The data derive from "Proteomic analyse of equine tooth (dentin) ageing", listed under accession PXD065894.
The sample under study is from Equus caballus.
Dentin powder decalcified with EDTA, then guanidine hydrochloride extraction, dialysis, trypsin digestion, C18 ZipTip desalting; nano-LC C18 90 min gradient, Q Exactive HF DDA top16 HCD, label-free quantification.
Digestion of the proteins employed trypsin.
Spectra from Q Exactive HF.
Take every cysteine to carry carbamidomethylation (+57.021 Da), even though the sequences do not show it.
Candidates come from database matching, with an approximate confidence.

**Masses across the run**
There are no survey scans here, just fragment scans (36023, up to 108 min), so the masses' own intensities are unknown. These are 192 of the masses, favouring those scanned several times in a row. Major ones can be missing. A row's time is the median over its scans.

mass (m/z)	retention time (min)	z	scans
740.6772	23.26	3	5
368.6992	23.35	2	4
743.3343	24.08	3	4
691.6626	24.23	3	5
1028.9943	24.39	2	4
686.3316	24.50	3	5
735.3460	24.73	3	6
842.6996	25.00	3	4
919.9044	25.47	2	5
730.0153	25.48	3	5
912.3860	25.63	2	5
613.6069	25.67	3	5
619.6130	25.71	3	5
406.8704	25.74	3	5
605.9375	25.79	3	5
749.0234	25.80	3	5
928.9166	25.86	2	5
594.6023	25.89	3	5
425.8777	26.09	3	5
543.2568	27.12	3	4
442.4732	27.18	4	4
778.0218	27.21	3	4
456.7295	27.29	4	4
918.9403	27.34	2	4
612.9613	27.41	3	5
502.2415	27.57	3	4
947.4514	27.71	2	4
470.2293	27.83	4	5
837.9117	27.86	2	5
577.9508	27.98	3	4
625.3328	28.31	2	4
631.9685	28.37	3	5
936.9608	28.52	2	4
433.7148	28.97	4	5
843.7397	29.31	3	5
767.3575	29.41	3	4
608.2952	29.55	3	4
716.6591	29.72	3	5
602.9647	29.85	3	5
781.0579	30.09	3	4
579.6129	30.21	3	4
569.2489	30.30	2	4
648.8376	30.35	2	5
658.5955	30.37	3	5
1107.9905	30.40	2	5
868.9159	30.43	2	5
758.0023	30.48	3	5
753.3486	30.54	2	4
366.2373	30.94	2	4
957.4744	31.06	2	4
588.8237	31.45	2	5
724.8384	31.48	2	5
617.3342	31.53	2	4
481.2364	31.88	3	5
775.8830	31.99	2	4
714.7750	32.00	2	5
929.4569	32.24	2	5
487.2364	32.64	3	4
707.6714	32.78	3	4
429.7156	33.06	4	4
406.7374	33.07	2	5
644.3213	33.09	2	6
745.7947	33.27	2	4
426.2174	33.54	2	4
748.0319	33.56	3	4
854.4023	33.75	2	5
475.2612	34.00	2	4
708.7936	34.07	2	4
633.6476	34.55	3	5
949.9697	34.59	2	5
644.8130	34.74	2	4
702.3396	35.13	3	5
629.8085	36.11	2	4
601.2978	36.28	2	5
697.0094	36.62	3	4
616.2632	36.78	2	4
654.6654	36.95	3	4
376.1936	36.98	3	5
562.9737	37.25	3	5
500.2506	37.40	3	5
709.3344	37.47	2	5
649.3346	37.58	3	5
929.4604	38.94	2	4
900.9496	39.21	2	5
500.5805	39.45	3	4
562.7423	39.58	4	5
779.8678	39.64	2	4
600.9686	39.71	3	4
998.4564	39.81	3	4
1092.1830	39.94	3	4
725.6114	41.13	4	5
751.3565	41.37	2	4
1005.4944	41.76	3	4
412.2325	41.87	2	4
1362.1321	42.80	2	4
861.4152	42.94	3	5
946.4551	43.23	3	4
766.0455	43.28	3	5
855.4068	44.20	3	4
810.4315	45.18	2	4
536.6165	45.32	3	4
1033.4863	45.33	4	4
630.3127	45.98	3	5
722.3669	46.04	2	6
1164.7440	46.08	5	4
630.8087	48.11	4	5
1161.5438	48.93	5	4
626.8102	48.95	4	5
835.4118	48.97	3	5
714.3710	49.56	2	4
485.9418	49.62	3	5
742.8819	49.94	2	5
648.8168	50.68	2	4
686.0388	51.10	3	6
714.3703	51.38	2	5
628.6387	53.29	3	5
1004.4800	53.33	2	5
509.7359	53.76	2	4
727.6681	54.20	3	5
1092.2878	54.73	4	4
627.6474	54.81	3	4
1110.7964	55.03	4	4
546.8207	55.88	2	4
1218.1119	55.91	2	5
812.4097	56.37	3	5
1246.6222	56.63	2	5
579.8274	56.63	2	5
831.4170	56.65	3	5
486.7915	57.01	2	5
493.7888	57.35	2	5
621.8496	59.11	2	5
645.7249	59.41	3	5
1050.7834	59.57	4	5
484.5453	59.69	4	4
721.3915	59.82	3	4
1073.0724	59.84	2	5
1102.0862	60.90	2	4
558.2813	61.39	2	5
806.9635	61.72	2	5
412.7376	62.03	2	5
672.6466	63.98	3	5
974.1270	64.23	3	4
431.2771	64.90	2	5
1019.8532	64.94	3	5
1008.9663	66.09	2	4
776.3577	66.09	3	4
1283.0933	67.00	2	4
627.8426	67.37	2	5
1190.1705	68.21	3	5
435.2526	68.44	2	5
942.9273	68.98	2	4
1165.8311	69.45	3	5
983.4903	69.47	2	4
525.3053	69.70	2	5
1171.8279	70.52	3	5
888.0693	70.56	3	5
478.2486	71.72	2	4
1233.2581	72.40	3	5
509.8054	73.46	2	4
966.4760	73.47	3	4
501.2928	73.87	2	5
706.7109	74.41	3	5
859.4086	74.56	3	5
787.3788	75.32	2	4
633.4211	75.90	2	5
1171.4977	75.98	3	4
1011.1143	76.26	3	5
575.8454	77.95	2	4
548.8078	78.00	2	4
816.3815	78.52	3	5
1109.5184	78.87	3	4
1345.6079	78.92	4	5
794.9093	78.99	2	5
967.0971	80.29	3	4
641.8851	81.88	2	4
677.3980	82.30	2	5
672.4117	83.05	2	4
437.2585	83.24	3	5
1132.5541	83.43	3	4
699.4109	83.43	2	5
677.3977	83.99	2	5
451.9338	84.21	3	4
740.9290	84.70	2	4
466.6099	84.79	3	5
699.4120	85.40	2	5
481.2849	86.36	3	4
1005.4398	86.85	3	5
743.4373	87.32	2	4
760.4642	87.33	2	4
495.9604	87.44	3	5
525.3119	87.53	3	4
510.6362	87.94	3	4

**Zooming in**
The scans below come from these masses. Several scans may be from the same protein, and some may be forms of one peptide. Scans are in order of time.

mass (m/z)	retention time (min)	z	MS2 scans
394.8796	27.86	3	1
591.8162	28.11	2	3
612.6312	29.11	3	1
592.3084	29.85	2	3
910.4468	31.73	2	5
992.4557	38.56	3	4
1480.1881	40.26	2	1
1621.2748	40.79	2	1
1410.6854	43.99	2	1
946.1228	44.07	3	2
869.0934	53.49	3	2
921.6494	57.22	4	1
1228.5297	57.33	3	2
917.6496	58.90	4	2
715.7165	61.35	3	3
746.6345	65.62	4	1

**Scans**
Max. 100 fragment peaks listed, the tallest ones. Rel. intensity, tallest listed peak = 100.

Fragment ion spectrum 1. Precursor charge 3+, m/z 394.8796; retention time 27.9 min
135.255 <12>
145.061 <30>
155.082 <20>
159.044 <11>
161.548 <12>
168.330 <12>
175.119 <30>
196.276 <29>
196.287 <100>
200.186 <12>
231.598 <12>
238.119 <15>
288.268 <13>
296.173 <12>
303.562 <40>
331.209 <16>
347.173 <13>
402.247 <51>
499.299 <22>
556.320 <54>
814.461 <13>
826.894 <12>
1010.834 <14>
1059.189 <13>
Match: SGQPGTVGPAGVR (prob. 99%)
From: Collagen type I alpha 2 chain (COL1A2, F6RTI8)
Peak annotations: 145.061 = b2 | 175.119 = y1 | 331.209 = y3 | 402.247 = y4 | 499.299 = y5 | 556.320 = y6

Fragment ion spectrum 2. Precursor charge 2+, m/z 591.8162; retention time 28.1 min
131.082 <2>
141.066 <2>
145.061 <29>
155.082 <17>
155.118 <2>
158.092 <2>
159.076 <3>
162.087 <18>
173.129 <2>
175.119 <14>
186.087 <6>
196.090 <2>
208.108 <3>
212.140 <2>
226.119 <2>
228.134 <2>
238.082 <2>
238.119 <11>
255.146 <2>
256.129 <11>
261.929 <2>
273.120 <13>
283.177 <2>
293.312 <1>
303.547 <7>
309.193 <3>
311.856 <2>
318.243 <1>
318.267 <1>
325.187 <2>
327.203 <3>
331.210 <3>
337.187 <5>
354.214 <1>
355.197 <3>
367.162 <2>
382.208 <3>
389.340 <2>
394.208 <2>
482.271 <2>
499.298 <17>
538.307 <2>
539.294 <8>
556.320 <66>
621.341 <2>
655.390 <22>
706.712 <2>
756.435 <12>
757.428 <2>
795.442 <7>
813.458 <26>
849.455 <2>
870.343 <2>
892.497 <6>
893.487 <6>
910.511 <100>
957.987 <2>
Same neutral mass as scan 1, at another charge and at about the same time. The peaks in common include scan 1's b2, y1, y3, y5 and y6.
Match: SGQPGTVGPAGVR (prob. 99%)
From: Collagen type I alpha 2 chain (COL1A2, F6RTI8)
Peak annotations: 131.082 = GT-CO internal | 141.066 = GT-H2O internal | 145.061 = b2 | 155.082 = PG internal | 158.092 = y1-NH3 | 159.076 = GT internal | 175.119 = y1 | 186.087 = GQ internal | 226.119 = QP internal | 228.134 = AGV internal | 238.119 = PGT-H2O internal | 256.129 = PGT internal | 273.120 = b3 | 325.187 = VGPA internal | 331.210 = y3 | 355.197 = PGTV internal | 482.271 = y5-NH3 | 499.298 = y5 | 539.294 = y6-NH3 | 556.320 = y6 | 655.390 = y7 | 756.435 = y8 | 795.442 = y9-H2O | 813.458 = y9 | 892.497 = y10-H2O | 893.487 = y10-NH3 | 910.511 = y10

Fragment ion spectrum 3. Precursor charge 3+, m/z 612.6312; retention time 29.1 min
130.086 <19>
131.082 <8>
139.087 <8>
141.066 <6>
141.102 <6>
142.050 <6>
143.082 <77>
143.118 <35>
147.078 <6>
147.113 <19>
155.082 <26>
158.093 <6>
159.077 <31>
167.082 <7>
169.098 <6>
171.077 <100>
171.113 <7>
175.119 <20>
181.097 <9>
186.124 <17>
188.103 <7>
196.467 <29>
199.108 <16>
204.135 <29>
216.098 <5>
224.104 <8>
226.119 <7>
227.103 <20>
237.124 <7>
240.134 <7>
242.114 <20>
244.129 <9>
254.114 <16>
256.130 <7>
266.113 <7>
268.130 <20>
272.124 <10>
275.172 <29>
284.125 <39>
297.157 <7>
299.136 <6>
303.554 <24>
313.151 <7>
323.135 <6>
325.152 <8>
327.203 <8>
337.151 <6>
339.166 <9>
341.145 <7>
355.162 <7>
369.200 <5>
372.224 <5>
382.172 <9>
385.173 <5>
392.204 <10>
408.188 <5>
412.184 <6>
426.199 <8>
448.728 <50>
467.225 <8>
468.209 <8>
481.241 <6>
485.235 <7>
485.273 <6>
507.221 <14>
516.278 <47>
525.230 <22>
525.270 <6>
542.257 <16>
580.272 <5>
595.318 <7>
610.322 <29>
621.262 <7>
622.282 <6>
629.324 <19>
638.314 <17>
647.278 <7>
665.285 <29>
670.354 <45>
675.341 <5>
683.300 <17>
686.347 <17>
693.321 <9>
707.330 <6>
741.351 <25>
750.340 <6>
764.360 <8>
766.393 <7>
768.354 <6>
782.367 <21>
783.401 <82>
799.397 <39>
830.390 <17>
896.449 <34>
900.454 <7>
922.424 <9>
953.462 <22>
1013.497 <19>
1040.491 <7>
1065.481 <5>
Match: TGPP[Oxidation]GP[Oxidation]SGISGPP[Oxidation]GP[Oxidation]P[Oxidation]GAAGK (prob. 30%); TGP[Oxidation]PGP[Oxidation]SGISGPP[Oxidation]GP[Oxidation]P[Oxidation]GAAGK (prob. 10%); TGP[Oxidation]P[Oxidation]GPSGISGPP[Oxidation]GP[Oxidation]P[Oxidation]GAAGK (prob. 10%); TGPP[Oxidation]GP[Oxidation]SGISGP[Oxidation]P[Oxidation]GPP[Oxidation]GAAGK (prob. 10%)
From: Collagen type I alpha 2 chain (COL1A2, F6RTI8), if the peptide is right
Peak annotations for the leading candidate: 130.086 = y1-NH3 | 131.082 = a2 | 141.066 = b2-H2O | 147.113 = y1 | 159.077 = b2 | 186.124 = y2-H2O | 204.135 = y2 | 224.104 = SGP-H2O internal | 242.114 = SGP internal | 256.130 = b3 | 268.130 = GPP[Oxidation] internal | 275.172 = y3 | 284.125 = P[Oxidation]GP[Oxidation] internal | 313.151 = P[Oxidation]GAA internal | 325.152 = GPP[Oxidation]G internal | 341.145 = GP[Oxidation]P[Oxidation]G internal | 355.162 = SGPP[Oxidation] internal | 408.188 = b5-H2O | 426.199 = b5 | 448.728 = y10²⁺ | 468.209 = PP[Oxidation]GP[Oxidation]S internal | 516.278 = y6 | 525.230 = PP[Oxidation]GP[Oxidation]SG internal | 629.324 = y7 | 665.285 = b8-H2O | 683.300 = b8 | 686.347 = y8 | 782.367 = y9-NH3 | 799.397 = y9 | 896.449 = y10 | 922.424 = b11-H2O | 953.462 = y11

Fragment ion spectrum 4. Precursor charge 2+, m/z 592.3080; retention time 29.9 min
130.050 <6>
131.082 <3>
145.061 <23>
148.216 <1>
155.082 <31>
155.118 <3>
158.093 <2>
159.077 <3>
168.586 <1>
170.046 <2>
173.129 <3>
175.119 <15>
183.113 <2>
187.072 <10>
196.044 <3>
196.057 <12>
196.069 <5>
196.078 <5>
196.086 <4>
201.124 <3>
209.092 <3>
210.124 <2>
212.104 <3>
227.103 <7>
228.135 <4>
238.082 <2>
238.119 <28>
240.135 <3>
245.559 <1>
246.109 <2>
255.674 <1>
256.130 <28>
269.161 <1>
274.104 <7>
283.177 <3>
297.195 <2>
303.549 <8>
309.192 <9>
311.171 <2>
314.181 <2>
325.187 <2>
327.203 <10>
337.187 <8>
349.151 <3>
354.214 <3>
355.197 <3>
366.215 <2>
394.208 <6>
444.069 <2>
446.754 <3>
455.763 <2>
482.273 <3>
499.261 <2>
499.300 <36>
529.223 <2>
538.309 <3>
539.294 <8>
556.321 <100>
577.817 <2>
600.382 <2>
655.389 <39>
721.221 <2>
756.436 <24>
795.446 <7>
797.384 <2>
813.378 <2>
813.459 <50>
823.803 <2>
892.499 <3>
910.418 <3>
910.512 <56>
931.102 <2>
Against scan 2, this peptide measures about 0.98 Da heavier. Recurring here: that scan's b2, y1, y5, y6, y7, y8, y9 and y10. Moved by the same mass: that scan's b3 to 274.104.
Match: SGQ[Deamidated]PGTVGPAGVR (prob. 99%)
From: Collagen type I alpha 2 chain (COL1A2, F6RTI8)
Peak annotations: 131.082 = GT-CO internal | 145.061 = b2 | 155.082 = PG internal | 158.093 = y1-NH3 | 159.077 = GT internal | 173.129 = TV-CO internal | 175.119 = y1 | 183.113 = TV-H2O internal | 187.072 = GQ[Deamidated] internal | 201.124 = TV internal | 227.103 = Q[Deamidated]P internal | 228.135 = AGV internal | 238.119 = PGT-H2O internal | 246.109 = a3 | 256.130 = PGT internal | 274.104 = b3 | 314.181 = y3-NH3 | 325.187 = VGPA internal | 355.197 = PGTV internal | 446.754 = y10-H2O²⁺ | 455.763 = y10²⁺ | 482.273 = y5-NH3 | 499.300 = y5 | 529.223 = b6 | 539.294 = y6-NH3 | 556.321 = y6 | 655.389 = y7 | 756.436 = y8 | 795.446 = y9-H2O | 813.459 = y9 | 892.499 = y10-H2O | 910.512 = y10

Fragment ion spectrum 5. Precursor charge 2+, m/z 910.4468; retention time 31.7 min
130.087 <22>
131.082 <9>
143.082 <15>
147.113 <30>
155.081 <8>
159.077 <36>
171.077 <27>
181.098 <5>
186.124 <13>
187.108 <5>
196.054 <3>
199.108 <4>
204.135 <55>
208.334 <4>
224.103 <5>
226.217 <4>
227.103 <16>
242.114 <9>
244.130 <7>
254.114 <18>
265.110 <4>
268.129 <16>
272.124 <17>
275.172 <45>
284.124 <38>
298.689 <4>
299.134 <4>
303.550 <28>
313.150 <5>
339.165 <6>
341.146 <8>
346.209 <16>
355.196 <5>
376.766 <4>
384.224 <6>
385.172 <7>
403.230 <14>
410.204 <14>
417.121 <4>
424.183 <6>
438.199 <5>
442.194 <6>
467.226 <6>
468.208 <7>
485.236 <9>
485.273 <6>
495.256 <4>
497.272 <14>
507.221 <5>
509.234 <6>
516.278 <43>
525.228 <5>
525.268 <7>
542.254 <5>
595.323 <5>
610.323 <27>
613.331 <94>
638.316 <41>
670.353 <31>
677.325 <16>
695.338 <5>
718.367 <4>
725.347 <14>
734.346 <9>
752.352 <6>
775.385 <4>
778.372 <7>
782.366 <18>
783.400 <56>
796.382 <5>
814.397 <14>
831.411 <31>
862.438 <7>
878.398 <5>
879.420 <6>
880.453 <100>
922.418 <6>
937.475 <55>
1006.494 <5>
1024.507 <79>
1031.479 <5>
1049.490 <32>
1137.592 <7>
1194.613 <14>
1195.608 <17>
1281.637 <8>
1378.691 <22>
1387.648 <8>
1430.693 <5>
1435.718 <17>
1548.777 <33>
Match: TGP[Oxidation]P[Oxidation]GPSGISGPP[Oxidation]GPP[Oxidation]GAAGK (prob. 90%)
From: Collagen type I alpha 2 chain (COL1A2, F6RTI8)
Peak annotations: 130.087 = y1-NH3 | 131.082 = a2 | 143.082 = AA internal | 147.113 = y1 | 155.081 = GP internal | 159.077 = b2 | 171.077 = GP[Oxidation] internal | 186.124 = y2-H2O | 187.108 = y2-NH3 | 199.108 = P[Oxidation]P[Oxidation]-CO internal | 204.135 = y2 | 224.103 = GPS-H2O internal | 227.103 = P[Oxidation]P[Oxidation] internal | 242.114 = GPS internal | 244.130 = a3 | 254.114 = b3-H2O | 268.129 = P[Oxidation]GP internal | 272.124 = b3 | 275.172 = y3 | 284.124 = GP[Oxidation]P[Oxidation] internal | 299.134 = GPSG internal | 313.150 = P[Oxidation]GAA internal | 339.165 = PP[Oxidation]GA internal | 341.146 = GP[Oxidation]P[Oxidation]G internal | 346.209 = y4 | 355.196 = PSGI internal | 385.172 = b4 | 403.230 = y5 | 410.204 = PP[Oxidation]GAA internal | 424.183 = b5-H2O | 438.199 = P[Oxidation]GPP[Oxidation]G internal | 442.194 = b5 | 467.226 = PP[Oxidation]GAAG internal | 468.208 = P[Oxidation]P[Oxidation]GPS internal | 509.234 = P[Oxidation]GPP[Oxidation]GA internal | 516.278 = y6 | 525.228 = P[Oxidation]P[Oxidation]GPSG internal | 525.268 = P[Oxidation]GPSGI internal | 613.331 = y7 | 670.353 = y8 | 718.367 = y17²⁺ | 778.372 = b9-H2O | 783.400 = y9 | 796.382 = b9 | 831.411 = y19²⁺ | 880.453 = y10 | 937.475 = y11 | 1006.494 = y12-H2O | 1024.507 = y12 | 1137.592 = y13 | 1194.613 = y14 | 1195.608 = y14 iso1 | 1281.637 = y15 | 1378.691 = y16 | 1435.718 = y17 | 1548.777 = y18

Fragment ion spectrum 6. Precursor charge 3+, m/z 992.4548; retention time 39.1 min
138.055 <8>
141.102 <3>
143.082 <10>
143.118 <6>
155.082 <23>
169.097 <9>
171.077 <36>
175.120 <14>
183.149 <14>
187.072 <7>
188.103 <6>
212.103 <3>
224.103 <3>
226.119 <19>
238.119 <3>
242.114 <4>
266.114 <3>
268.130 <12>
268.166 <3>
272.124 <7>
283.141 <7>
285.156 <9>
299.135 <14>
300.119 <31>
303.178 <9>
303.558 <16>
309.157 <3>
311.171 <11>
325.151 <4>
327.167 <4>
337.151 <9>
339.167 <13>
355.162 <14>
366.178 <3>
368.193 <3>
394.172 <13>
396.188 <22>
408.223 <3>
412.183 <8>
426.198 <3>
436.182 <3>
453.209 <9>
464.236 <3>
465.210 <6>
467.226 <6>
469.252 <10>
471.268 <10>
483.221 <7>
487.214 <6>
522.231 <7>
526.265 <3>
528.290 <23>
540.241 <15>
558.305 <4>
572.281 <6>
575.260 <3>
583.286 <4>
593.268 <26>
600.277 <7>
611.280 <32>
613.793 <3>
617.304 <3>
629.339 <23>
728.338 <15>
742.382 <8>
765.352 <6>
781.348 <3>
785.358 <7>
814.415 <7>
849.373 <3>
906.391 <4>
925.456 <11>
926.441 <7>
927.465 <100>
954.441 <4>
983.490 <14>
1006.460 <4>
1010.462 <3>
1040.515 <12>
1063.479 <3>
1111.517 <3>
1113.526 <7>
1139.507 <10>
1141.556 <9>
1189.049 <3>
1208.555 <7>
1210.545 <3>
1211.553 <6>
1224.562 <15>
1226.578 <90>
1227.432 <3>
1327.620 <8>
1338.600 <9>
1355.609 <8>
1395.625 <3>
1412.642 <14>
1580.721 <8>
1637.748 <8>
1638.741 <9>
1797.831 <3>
Match: GPP[Oxidation]GASGAP[Oxidation]GPQGFQGPAGEP[Oxidation]GEP[Oxidation]GQTGPAGAR (prob. 65%); GPP[Oxidation]GASGAPGP[Oxidation]QGFQGPAGEP[Oxidation]GEP[Oxidation]GQTGPAGAR (prob. 5%)
From: Collagen type I alpha 2 chain (COL1A2, F6RTI8), if the peptide is right
Peak annotations for the leading candidate: 141.102 = PA-CO internal | 143.082 = P[Oxidation]G-CO internal | 155.082 = b2 | 169.097 = PA internal | 171.077 = P[Oxidation]G internal | 175.120 = y1 | 187.072 = GE internal | 226.119 = PQ internal | 242.114 = P[Oxidation]GA internal | 268.130 = b3 | 283.141 = GPQ internal | 299.135 = P[Oxidation]GQ internal | 300.119 = GEP[Oxidation] internal | 303.178 = y3 | 325.151 = b4 | 327.167 = TGPA internal | 339.167 = PP[Oxidation]GA internal | 355.162 = PAGE internal | 368.193 = a5 | 396.188 = b5 | 426.198 = PP[Oxidation]GAS internal | 453.209 = P[Oxidation]GPQG internal | 464.236 = y10²⁺ | 465.210 = b6-H2O | 471.268 = y5 | 483.221 = b6 | 522.231 = b7-H2O | 528.290 = y6 | 540.241 = b7 | 583.286 = a8 | 593.268 = b8-H2O | 600.277 = P[Oxidation]GPQGF internal | 611.280 = b8 | 613.793 = y13²⁺ | 629.339 = y7 | 781.348 = b10 | 814.415 = y9 | 927.465 = y10 | 1006.460 = b12 | 1063.479 = b13 | 1113.526 = y12 | 1208.555 = y13-H2O | 1210.545 = b14 | 1226.578 = y13 | 1338.600 = b15 | 1355.609 = y14 | 1395.625 = b16 | 1412.642 = y15 | 1580.721 = y17 | 1637.748 = y18 | 1638.741 = y18 iso1

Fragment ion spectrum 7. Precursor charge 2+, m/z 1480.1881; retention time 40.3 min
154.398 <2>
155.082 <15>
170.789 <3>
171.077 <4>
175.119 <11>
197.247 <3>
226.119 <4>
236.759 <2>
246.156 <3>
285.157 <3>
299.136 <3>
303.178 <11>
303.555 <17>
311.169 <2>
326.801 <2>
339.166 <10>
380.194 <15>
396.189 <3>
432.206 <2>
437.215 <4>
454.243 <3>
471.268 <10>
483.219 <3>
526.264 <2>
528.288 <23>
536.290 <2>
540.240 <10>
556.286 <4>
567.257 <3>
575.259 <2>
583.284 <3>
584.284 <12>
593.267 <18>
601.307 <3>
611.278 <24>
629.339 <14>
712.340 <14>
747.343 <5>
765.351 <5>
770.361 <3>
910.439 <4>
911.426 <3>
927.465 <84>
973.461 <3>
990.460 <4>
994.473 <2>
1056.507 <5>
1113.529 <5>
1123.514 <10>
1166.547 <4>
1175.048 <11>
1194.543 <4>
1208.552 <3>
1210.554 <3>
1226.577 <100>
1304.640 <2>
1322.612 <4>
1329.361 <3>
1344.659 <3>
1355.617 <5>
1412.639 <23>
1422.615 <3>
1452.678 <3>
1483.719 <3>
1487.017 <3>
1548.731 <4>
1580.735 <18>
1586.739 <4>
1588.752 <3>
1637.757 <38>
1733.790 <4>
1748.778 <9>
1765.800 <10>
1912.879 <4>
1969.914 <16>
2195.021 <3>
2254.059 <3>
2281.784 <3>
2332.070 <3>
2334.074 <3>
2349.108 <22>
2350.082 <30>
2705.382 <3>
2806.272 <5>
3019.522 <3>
Match: GPP[Oxidation]GASGAPGPQGFQGPAGEP[Oxidation]GEP[Oxidation]GQTGPAGAR (prob. 65%)
From: Collagen type I alpha 2 chain (COL1A2, F6RTI8), if the peptide is right
Peak annotations: 155.082 = b2 | 171.077 = P[Oxidation]G internal | 175.119 = y1 | 226.119 = PQ internal | 246.156 = y2 | 299.136 = P[Oxidation]GQ internal | 303.178 = y3 | 339.166 = PP[Oxidation]GA internal | 380.194 = PGPQ internal | 396.189 = b5 | 437.215 = PGPQG internal | 454.243 = y5-NH3 | 471.268 = y5 | 483.219 = b6 | 528.288 = y6 | 540.240 = b7 | 583.284 = a8 | 584.284 = PGPQGF internal | 593.267 = b8-H2O | 611.278 = b8 | 629.339 = y7 | 747.343 = b10-H2O | 765.351 = b10 | 910.439 = y10-NH3 | 927.465 = y10 | 990.460 = b12 | 1056.507 = y11 | 1113.529 = y12 | 1166.547 = y25-NH3²⁺ | 1175.048 = y25²⁺ | 1194.543 = b14 | 1208.552 = y13-H2O | 1210.554 = y26²⁺ | 1226.577 = y13 | 1322.612 = b15 | 1355.617 = y14 | 1412.639 = y15 | 1580.735 = y17 | 1586.739 = b19-H2O | 1637.757 = y18 | 1733.790 = b20 | 1748.778 = y19-NH3 | 1765.800 = y19 | 1912.879 = y20 | 1969.914 = y21 | 2195.021 = y23 | 2332.070 = y25-NH3 | 2349.108 = y25

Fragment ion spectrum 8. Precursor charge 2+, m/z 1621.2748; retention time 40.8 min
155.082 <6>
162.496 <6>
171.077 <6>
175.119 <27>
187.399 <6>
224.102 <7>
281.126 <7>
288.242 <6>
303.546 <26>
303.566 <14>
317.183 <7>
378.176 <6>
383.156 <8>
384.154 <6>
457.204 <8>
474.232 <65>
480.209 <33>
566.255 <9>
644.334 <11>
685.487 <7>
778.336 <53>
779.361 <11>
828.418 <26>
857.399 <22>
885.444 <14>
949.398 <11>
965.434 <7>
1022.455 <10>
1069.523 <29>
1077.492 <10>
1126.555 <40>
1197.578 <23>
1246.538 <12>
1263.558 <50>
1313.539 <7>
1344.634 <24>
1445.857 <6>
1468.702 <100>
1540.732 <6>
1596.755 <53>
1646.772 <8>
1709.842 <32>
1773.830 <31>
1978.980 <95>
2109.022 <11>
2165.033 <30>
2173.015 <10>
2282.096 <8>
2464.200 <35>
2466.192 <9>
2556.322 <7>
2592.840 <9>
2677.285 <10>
Match: GPSGPP[Oxidation]GPDGNKGEP[Oxidation]GVLGAP[Oxidation]GTAGPSGPSGLP[Oxidation]GER (prob. 40%)
From: Collagen type I alpha 2 chain (COL1A2, F6RTI8), if the peptide is right
Peak annotations: 155.082 = b2 | 171.077 = P[Oxidation]G internal | 175.119 = y1 | 224.102 = b3-H2O | 281.126 = b4-H2O | 378.176 = b5-H2O | 383.156 = P[Oxidation]GPD internal | 384.154 = PDGN internal | 457.204 = y4-NH3 | 474.232 = y4 | 480.209 = PP[Oxidation]GPD internal | 566.255 = b7 | 644.334 = y6 | 778.336 = b9 | 828.418 = y8 | 885.444 = y9 | 949.398 = b11 | 1069.523 = y11 | 1077.492 = b12 | 1126.555 = y12 | 1197.578 = y13 | 1246.538 = b14-NH3 | 1263.558 = b14 | 1468.702 = y16 | 1596.755 = y18 | 1709.842 = y19 | 1773.830 = b20 | 1978.980 = y22 | 2165.033 = y24 | 2173.015 = b25 | 2464.200 = y27

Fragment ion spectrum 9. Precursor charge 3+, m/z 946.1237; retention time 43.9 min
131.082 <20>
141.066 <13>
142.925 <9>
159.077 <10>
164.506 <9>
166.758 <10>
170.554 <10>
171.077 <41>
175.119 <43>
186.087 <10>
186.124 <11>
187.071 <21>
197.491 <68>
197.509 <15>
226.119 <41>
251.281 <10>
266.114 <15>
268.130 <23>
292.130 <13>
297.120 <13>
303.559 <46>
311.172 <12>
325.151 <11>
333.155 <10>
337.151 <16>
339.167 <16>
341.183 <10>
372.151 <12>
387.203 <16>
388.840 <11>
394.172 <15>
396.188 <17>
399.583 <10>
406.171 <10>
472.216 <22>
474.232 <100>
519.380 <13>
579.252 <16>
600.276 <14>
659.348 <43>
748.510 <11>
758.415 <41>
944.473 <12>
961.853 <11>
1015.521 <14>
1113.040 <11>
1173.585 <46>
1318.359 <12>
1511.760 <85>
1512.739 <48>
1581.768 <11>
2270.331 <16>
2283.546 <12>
Match: GEQGPAGP[Oxidation]P[Oxidation]GFQGLP[Oxidation]GPAGTAGEVGKP[Oxidation]GER (prob. 35%)
From: Collagen type I alpha 2 chain (COL1A2, F6RTI8), if the peptide is right
Peak annotations: 159.077 = a2 | 175.119 = y1 | 187.071 = b2 | 226.119 = GPA internal | 268.130 = P[Oxidation]GP internal | 297.120 = b3-H2O | 333.155 = GFQ internal | 339.167 = PAGP[Oxidation] internal | 341.183 = GLP[Oxidation]G internal | 372.151 = b4 | 396.188 = P[Oxidation]GPAG internal | 474.232 = y4 | 579.252 = b7-H2O | 659.348 = y6 | 758.415 = y7 | 944.473 = y9 | 1015.521 = y10 | 1173.585 = y12 | 1511.760 = y16

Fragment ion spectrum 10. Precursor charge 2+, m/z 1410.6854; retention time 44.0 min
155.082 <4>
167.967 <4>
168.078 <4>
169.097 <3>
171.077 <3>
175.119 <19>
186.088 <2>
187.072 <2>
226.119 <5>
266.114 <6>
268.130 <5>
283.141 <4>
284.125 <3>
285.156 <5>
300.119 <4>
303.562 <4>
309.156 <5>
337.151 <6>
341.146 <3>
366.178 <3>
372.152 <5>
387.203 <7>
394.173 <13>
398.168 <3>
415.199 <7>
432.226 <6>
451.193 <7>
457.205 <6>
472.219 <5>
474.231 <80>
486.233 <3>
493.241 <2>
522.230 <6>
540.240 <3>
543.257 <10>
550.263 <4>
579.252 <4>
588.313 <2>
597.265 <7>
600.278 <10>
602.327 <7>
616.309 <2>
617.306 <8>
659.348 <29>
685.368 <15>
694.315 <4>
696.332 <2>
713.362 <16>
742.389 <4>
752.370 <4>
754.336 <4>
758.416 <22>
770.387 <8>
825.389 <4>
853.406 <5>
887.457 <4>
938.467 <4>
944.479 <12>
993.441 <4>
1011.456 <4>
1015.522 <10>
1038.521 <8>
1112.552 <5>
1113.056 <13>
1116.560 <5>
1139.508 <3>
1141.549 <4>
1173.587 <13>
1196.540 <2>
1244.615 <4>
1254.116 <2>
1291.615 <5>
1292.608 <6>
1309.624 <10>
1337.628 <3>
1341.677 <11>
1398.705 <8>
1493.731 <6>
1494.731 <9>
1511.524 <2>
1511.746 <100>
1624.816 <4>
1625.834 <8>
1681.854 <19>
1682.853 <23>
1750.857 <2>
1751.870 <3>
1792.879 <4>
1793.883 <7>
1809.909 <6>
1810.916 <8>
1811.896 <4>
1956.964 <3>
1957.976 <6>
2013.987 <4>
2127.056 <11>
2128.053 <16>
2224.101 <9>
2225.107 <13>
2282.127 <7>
Match: GEQGPAGPP[Oxidation]GFQGLP[Oxidation]GPAGTAGEVGKP[Oxidation]GER (prob. 75%)
From: Collagen type I alpha 2 chain (COL1A2, F6RTI8), if the peptide is right
Peak annotations: 155.082 = GP internal | 169.097 = PA internal | 171.077 = P[Oxidation]G internal | 175.119 = y1 | 186.088 = QG internal | 187.072 = b2 | 226.119 = GPA internal | 268.130 = GPP[Oxidation] internal | 283.141 = QGP internal | 300.119 = P[Oxidation]GE internal | 372.152 = b4 | 415.199 = PP[Oxidation]GF internal | 451.193 = b5-H2O | 457.205 = y4-NH3 | 474.231 = y4 | 493.241 = PAGPP[Oxidation]G internal | 522.230 = b6-H2O | 540.240 = b6 | 543.257 = PP[Oxidation]GFQ internal | 579.252 = b7-H2O | 597.265 = b7 | 600.278 = PP[Oxidation]GFQG internal | 602.327 = y5 | 616.309 = P[Oxidation]GFQGL internal | 659.348 = y6 | 694.315 = b8 | 758.416 = y7 | 887.457 = y8 | 944.479 = y9 | 993.441 = b11-H2O | 1011.456 = b11 | 1015.522 = y10 | 1112.552 = y23²⁺ | 1113.056 = y23²⁺ iso1 | 1116.560 = y11 | 1139.508 = b12 | 1173.587 = y12 | 1196.540 = b13 | 1244.615 = y13 | 1291.615 = b14-H2O | 1292.608 = b14-NH3 | 1309.624 = b14 | 1341.677 = y14 | 1398.705 = y15 | 1493.731 = y16-H2O | 1494.731 = y16-NH3 | 1511.746 = y16 | 1624.816 = y17 | 1681.854 = y18 | 1682.853 = y18 iso1 | 1792.879 = y19-NH3 | 1793.883 = y19-NH3 iso1 | 1809.909 = y19 | 1810.916 = y19 iso1 | 1956.964 = y20 | 1957.976 = y20 iso1 | 2013.987 = y21 | 2127.056 = y22 | 2128.053 = y22 iso1 | 2224.101 = y23 | 2225.107 = y23 iso1

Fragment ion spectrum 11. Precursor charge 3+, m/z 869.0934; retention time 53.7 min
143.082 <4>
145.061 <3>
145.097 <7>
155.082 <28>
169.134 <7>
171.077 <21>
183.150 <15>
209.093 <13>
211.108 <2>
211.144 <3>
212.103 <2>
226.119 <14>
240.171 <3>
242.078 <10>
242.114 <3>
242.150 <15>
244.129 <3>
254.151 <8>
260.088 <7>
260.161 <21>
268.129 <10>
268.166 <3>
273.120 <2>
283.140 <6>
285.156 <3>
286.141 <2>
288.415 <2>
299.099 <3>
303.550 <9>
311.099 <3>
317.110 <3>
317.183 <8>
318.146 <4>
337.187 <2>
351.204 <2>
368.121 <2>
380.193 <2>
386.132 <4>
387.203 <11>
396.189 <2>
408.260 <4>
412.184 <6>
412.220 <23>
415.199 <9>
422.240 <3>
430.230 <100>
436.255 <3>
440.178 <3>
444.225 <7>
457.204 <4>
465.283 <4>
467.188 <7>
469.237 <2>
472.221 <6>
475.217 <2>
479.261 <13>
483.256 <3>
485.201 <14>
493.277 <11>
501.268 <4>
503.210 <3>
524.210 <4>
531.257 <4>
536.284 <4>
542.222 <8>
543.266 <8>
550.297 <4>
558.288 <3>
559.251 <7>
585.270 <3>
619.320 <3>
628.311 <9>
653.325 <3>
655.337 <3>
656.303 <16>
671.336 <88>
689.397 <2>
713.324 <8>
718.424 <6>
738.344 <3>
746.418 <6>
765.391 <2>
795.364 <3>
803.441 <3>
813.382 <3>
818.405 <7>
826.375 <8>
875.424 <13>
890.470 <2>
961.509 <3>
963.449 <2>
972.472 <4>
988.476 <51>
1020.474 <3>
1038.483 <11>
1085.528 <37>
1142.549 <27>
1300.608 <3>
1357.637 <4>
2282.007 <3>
Match: GSDGSVGPVGPAGPIGSAGPP[Oxidation]GFP[Oxidation]GAP[Oxidation]GP[Oxidation]K (prob. 75%)
From: Collagen type I alpha 2 chain (COL1A2, F6RTI8), if the peptide is right
Peak annotations: 143.082 = P[Oxidation]G-CO internal | 145.061 = b2 | 155.082 = GP internal | 171.077 = P[Oxidation]G internal | 183.150 = PI-CO internal | 211.108 = PP[Oxidation] internal | 211.144 = PI internal | 226.119 = GPA internal | 242.078 = b3-H2O | 242.114 = P[Oxidation]GA internal | 242.150 = y2-H2O | 244.129 = GSV internal | 254.151 = VGP internal | 260.088 = b3 | 260.161 = y2 | 268.129 = GPP[Oxidation] internal | 268.166 = GPI internal | 273.120 = GSAG internal | 283.140 = GPAG internal | 299.099 = b4-H2O | 317.110 = b4 | 317.183 = y3 | 318.146 = P[Oxidation]GF internal | 351.204 = PVGP internal | 386.132 = b5-H2O | 412.184 = P[Oxidation]GAP[Oxidation]G internal | 412.220 = y4-H2O | 415.199 = PP[Oxidation]GF internal | 422.240 = PVGPA internal | 430.230 = y4 | 436.255 = PAGPI internal | 475.217 = a6 | 479.261 = PVGPAG internal | 483.256 = PIGSAG internal | 485.201 = b6-H2O | 493.277 = PAGPIG internal | 501.268 = y5 | 503.210 = b6 | 542.222 = b7-H2O | 543.266 = y11²⁺ | 558.288 = y6 | 559.251 = P[Oxidation]GFP[Oxidation]GA internal | 585.270 = PP[Oxidation]GFP[Oxidation]G internal | 671.336 = y7 | 738.344 = b9-H2O | 795.364 = b10-H2O | 813.382 = b10 | 818.405 = y8 | 875.424 = y9 | 963.449 = b12-H2O | 988.476 = y10 | 1020.474 = b13-H2O | 1038.483 = b13 | 1085.528 = y11 | 1142.549 = y12 | 1300.608 = y14 | 1357.637 = y15

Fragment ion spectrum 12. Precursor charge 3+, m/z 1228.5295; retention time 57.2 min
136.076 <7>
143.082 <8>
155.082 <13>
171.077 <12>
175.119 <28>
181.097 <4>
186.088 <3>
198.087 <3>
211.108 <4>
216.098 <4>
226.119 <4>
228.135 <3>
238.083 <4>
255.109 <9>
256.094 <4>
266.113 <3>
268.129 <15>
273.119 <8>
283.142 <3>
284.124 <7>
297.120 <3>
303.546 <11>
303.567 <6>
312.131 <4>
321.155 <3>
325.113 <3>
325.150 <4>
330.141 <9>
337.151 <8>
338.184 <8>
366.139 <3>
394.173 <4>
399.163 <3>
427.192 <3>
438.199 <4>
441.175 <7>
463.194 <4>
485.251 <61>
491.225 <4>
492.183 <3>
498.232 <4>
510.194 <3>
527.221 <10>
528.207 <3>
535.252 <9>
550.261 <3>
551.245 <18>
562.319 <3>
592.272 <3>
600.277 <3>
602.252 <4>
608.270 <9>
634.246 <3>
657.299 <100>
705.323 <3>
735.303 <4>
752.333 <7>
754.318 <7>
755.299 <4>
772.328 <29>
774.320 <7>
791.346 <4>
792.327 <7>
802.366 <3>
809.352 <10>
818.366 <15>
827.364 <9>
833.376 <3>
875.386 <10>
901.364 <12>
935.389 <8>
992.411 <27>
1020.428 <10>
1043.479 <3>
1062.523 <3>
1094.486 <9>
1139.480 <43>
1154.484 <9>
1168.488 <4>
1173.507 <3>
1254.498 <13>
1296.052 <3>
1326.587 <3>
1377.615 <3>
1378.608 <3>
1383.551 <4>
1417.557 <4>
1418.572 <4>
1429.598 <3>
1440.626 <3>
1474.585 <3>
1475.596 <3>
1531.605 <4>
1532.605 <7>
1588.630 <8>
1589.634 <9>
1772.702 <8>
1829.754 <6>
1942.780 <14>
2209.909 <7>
Match: GSQGSQGPAGPP[Oxidation]GP[Oxidation]P[Oxidation]GPP[Oxidation]GPP[Oxidation]GPSGGGYDFGYDGDFYR (prob. 50%); GSQGSQGPAGPP[Oxidation]GPP[Oxidation]GP[Oxidation]P[Oxidation]GPP[Oxidation]GPSGGGYDFGYDGDFYR (prob. 15%)
From: Collagen type I alpha 2 chain (COL1A2, F6RTI8), if the peptide is right
Peak annotations for the leading candidate: 136.076 = immonium Y | 143.082 = P[Oxidation]G-CO internal | 155.082 = GP internal | 171.077 = P[Oxidation]G internal | 175.119 = y1 | 186.088 = QG internal | 198.087 = SQ-H2O internal | 211.108 = PP[Oxidation] internal | 216.098 = SQ internal | 226.119 = GPA internal | 255.109 = b3-H2O | 256.094 = b3-NH3 | 268.129 = GPP[Oxidation] internal | 273.119 = b3 | 283.142 = QGP internal | 284.124 = P[Oxidation]GP[Oxidation] internal | 312.131 = b4-H2O | 321.155 = y2-NH3 | 325.150 = GPP[Oxidation]G internal | 330.141 = b4 | 338.184 = y2 | 399.163 = b5-H2O | 438.199 = P[Oxidation]GPP[Oxidation]G internal | 485.251 = y3 | 527.221 = b6-H2O | 528.207 = b6-NH3 | 535.252 = P[Oxidation]GPP[Oxidation]GP internal | 551.245 = PP[Oxidation]GP[Oxidation]P[Oxidation]G internal | 600.277 = y4 | 602.252 = b7 | 657.299 = y5 | 752.333 = b9-H2O | 754.318 = y6-H2O | 755.299 = y6-NH3 | 772.328 = y6 | 809.352 = b10-H2O | 827.364 = b10 | 935.389 = y7 | 992.411 = y8 | 1020.428 = y19²⁺ | 1094.486 = b13 | 1139.480 = y9 | 1254.498 = y10 | 1377.615 = b16 | 1378.608 = b16 iso1 | 1417.557 = y11 | 1474.585 = y12 | 1475.596 = y12 iso1 | 1531.605 = y13 | 1532.605 = y13 iso1 | 1588.630 = y14 | 1589.634 = y14 iso1 | 1772.702 = y16 | 1829.754 = y17 | 1942.780 = y18 | 2209.909 = y21

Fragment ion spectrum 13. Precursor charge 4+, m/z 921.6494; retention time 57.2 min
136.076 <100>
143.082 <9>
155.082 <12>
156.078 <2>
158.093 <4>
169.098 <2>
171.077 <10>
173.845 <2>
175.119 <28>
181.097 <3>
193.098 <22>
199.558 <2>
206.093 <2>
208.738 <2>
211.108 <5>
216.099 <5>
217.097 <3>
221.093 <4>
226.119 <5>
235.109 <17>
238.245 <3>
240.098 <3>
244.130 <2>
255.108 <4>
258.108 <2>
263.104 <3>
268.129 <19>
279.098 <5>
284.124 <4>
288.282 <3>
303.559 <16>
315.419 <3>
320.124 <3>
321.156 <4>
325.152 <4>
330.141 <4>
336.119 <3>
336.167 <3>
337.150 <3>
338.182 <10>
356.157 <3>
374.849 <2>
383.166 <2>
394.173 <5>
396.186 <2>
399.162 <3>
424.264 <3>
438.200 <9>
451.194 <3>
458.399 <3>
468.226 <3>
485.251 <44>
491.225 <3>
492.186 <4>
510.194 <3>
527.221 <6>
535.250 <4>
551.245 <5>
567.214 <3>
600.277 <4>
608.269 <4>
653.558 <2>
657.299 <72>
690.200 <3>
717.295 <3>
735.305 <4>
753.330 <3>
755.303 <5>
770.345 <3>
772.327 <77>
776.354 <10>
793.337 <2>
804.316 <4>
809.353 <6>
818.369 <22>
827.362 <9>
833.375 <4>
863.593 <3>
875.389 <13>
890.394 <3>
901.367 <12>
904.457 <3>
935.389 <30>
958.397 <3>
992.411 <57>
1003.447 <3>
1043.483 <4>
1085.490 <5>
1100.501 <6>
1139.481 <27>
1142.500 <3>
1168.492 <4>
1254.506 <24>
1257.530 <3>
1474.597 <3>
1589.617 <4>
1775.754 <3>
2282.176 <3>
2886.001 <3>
Match: unknown

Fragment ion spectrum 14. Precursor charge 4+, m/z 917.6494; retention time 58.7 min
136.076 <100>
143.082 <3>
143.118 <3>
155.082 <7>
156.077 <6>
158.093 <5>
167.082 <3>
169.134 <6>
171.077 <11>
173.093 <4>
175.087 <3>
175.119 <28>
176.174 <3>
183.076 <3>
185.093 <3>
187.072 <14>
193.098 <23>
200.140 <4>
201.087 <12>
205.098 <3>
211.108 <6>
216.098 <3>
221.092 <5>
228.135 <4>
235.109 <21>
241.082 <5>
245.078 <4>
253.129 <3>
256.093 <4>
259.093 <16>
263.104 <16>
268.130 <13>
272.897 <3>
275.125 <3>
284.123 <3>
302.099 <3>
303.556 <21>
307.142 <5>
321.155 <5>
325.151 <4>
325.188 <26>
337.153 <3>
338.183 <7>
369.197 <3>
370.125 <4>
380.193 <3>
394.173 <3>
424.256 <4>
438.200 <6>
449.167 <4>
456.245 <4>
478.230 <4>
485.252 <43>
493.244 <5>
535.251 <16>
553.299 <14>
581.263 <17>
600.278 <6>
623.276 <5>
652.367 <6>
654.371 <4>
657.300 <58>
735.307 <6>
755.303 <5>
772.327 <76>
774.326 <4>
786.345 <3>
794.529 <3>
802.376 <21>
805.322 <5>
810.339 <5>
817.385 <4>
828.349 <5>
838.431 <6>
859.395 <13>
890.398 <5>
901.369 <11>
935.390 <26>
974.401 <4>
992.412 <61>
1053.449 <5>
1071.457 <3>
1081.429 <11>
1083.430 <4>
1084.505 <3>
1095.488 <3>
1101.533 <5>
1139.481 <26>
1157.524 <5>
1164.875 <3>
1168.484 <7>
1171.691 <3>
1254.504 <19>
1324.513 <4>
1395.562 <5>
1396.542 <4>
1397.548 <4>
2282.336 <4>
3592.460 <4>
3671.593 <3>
Match: no confident match

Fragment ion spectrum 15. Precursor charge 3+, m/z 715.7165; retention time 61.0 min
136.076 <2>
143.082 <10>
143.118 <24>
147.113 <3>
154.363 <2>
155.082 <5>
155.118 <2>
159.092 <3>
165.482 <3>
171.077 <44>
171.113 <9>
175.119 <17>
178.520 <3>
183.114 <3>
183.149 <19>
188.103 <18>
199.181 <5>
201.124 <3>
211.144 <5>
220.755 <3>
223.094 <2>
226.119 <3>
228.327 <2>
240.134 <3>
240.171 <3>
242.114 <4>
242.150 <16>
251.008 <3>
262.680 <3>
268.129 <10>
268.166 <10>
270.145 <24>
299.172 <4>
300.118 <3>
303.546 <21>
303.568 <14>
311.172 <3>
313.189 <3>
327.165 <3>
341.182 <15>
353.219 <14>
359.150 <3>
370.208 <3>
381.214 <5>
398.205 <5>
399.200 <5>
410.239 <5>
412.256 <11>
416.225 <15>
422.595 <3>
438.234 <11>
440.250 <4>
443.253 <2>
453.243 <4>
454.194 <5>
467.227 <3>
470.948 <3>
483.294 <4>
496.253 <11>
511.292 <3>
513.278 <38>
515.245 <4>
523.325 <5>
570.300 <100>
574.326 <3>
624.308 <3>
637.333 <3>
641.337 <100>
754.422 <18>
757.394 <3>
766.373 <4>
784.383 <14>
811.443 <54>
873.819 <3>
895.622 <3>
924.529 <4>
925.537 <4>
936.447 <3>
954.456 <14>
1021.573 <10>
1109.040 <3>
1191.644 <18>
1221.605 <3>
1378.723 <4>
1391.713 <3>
Match: GLP[Oxidation]GVAGSLGEP[Oxidation]GPLGIAGPP[Oxidation]GAR (prob. 65%)
From: Collagen type I alpha 2 chain (COL1A2, F6RTI8), if the peptide is right
Peak annotations: 143.082 = P[Oxidation]G-CO internal | 143.118 = a2 | 155.082 = GP internal | 171.077 = P[Oxidation]G internal | 171.113 = b2 | 175.119 = y1 | 183.114 = SL-H2O internal | 183.149 = PL-CO internal | 201.124 = SL internal | 211.144 = PL internal | 226.119 = AGP internal | 242.114 = P[Oxidation]GA internal | 242.150 = GIA internal | 268.129 = P[Oxidation]GP internal | 268.166 = GPL internal | 270.145 = P[Oxidation]GV internal | 299.172 = GIAG internal | 300.118 = GEP[Oxidation] internal | 313.189 = a4 | 341.182 = b4 | 381.214 = P[Oxidation]GPL internal | 398.205 = P[Oxidation]GVAG internal | 399.200 = y4-NH3 | 412.256 = a5 | 416.225 = y4 | 438.234 = P[Oxidation]GPLG internal | 440.250 = b5 | 483.294 = a6 | 496.253 = y5-NH3 | 511.292 = b6 | 513.278 = y5 | 570.300 = y6 | 624.308 = y7-NH3 | 637.333 = b8-H2O | 641.337 = y7 | 754.422 = y8 | 811.443 = y9 | 924.529 = y10 | 925.537 = y10 iso1 | 1021.573 = y11 | 1191.644 = y13 | 1221.605 = b14 | 1391.713 = b16

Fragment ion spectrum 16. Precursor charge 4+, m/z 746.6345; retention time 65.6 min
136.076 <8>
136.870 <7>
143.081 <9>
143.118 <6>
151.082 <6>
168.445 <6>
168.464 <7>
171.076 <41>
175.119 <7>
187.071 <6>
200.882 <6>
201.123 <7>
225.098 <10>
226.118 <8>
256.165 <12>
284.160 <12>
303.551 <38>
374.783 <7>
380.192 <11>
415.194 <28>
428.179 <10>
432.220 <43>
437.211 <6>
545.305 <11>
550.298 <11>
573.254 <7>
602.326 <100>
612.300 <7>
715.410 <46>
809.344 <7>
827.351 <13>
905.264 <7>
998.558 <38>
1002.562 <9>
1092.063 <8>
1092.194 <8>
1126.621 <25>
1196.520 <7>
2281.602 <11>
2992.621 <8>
Match: GPSGEP[Oxidation]GTAGPP[Oxidation]GTPGPQGLLGAP[Oxidation]GILGLP[Oxidation]GSR (prob. 20%); GPSGEP[Oxidation]GTAGPPGTP[Oxidation]GPQGLLGAP[Oxidation]GILGLP[Oxidation]GSR (prob. 20%)
From: Collagen type I alpha 2 chain (COL1A2, F6RTI8), if the peptide is right
Peak annotations for the leading candidate: 143.081 = P[Oxidation]G-CO internal | 171.076 = P[Oxidation]G internal | 175.119 = y1 | 187.071 = GE internal | 226.118 = PQ internal | 284.160 = P[Oxidation]GI internal | 380.192 = PGPQ internal | 415.194 = y4-NH3 | 428.179 = b5 | 432.220 = y4 | 437.211 = PGPQG internal | 545.305 = y5 | 550.298 = PGPQGL internal | 602.326 = y6 | 715.410 = y7 | 809.344 = b10-H2O | 827.351 = b10 | 998.558 = y10 | 1126.621 = y12

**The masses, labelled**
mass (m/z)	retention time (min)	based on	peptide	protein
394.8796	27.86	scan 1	SGQPGTVGPAGVR	COL1A2
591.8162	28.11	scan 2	SGQPGTVGPAGVR	COL1A2
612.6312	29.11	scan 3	TGPP[Oxidation]GP[Oxidation]SGISGPP[Oxidation]GP[Oxidation]P[Oxidation]GAAGK (only a guess)	COL1A2, if the peptide is right
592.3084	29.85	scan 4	SGQ[Deamidated]PGTVGPAGVR	COL1A2
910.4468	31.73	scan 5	TGP[Oxidation]P[Oxidation]GPSGISGPP[Oxidation]GPP[Oxidation]GAAGK	COL1A2
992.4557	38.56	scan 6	GPP[Oxidation]GASGAP[Oxidation]GPQGFQGPAGEP[Oxidation]GEP[Oxidation]GQTGPAGAR (uncertain)	COL1A2, if the peptide is right
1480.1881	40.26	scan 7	GPP[Oxidation]GASGAPGPQGFQGPAGEP[Oxidation]GEP[Oxidation]GQTGPAGAR (uncertain)	COL1A2, if the peptide is right
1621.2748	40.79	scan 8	GPSGPP[Oxidation]GPDGNKGEP[Oxidation]GVLGAP[Oxidation]GTAGPSGPSGLP[Oxidation]GER (only a guess)	COL1A2, if the peptide is right
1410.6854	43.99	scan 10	GEQGPAGPP[Oxidation]GFQGLP[Oxidation]GPAGTAGEVGKP[Oxidation]GER (uncertain)	COL1A2, if the peptide is right
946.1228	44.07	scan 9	GEQGPAGP[Oxidation]P[Oxidation]GFQGLP[Oxidation]GPAGTAGEVGKP[Oxidation]GER (only a guess)	COL1A2, if the peptide is right
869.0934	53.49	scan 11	GSDGSVGPVGPAGPIGSAGPP[Oxidation]GFP[Oxidation]GAP[Oxidation]GP[Oxidation]K (uncertain)	COL1A2, if the peptide is right
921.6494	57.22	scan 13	unassigned	-
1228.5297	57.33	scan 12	GSQGSQGPAGPP[Oxidation]GP[Oxidation]P[Oxidation]GPP[Oxidation]GPP[Oxidation]GPSGGGYDFGYDGDFYR (uncertain)	COL1A2, if the peptide is right
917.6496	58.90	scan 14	unassigned	-
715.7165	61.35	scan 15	GLP[Oxidation]GVAGSLGEP[Oxidation]GPLGIAGPP[Oxidation]GAR (uncertain)	COL1A2, if the peptide is right
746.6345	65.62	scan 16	GPSGEP[Oxidation]GTAGPP[Oxidation]GTPGPQGLLGAP[Oxidation]GILGLP[Oxidation]GSR (only a guess)	COL1A2, if the peptide is right

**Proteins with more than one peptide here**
- Scans 1, 2, 4 and 5: 2 peptides of Collagen type I alpha 2 chain (COL1A2, F6RTI8). These scans cover residues 793-813 and 1066-1078 of its 1364 residues. Scans 3, 6, 7, 8, 9, 10, 11, 12, 15 and 16 may belong here too.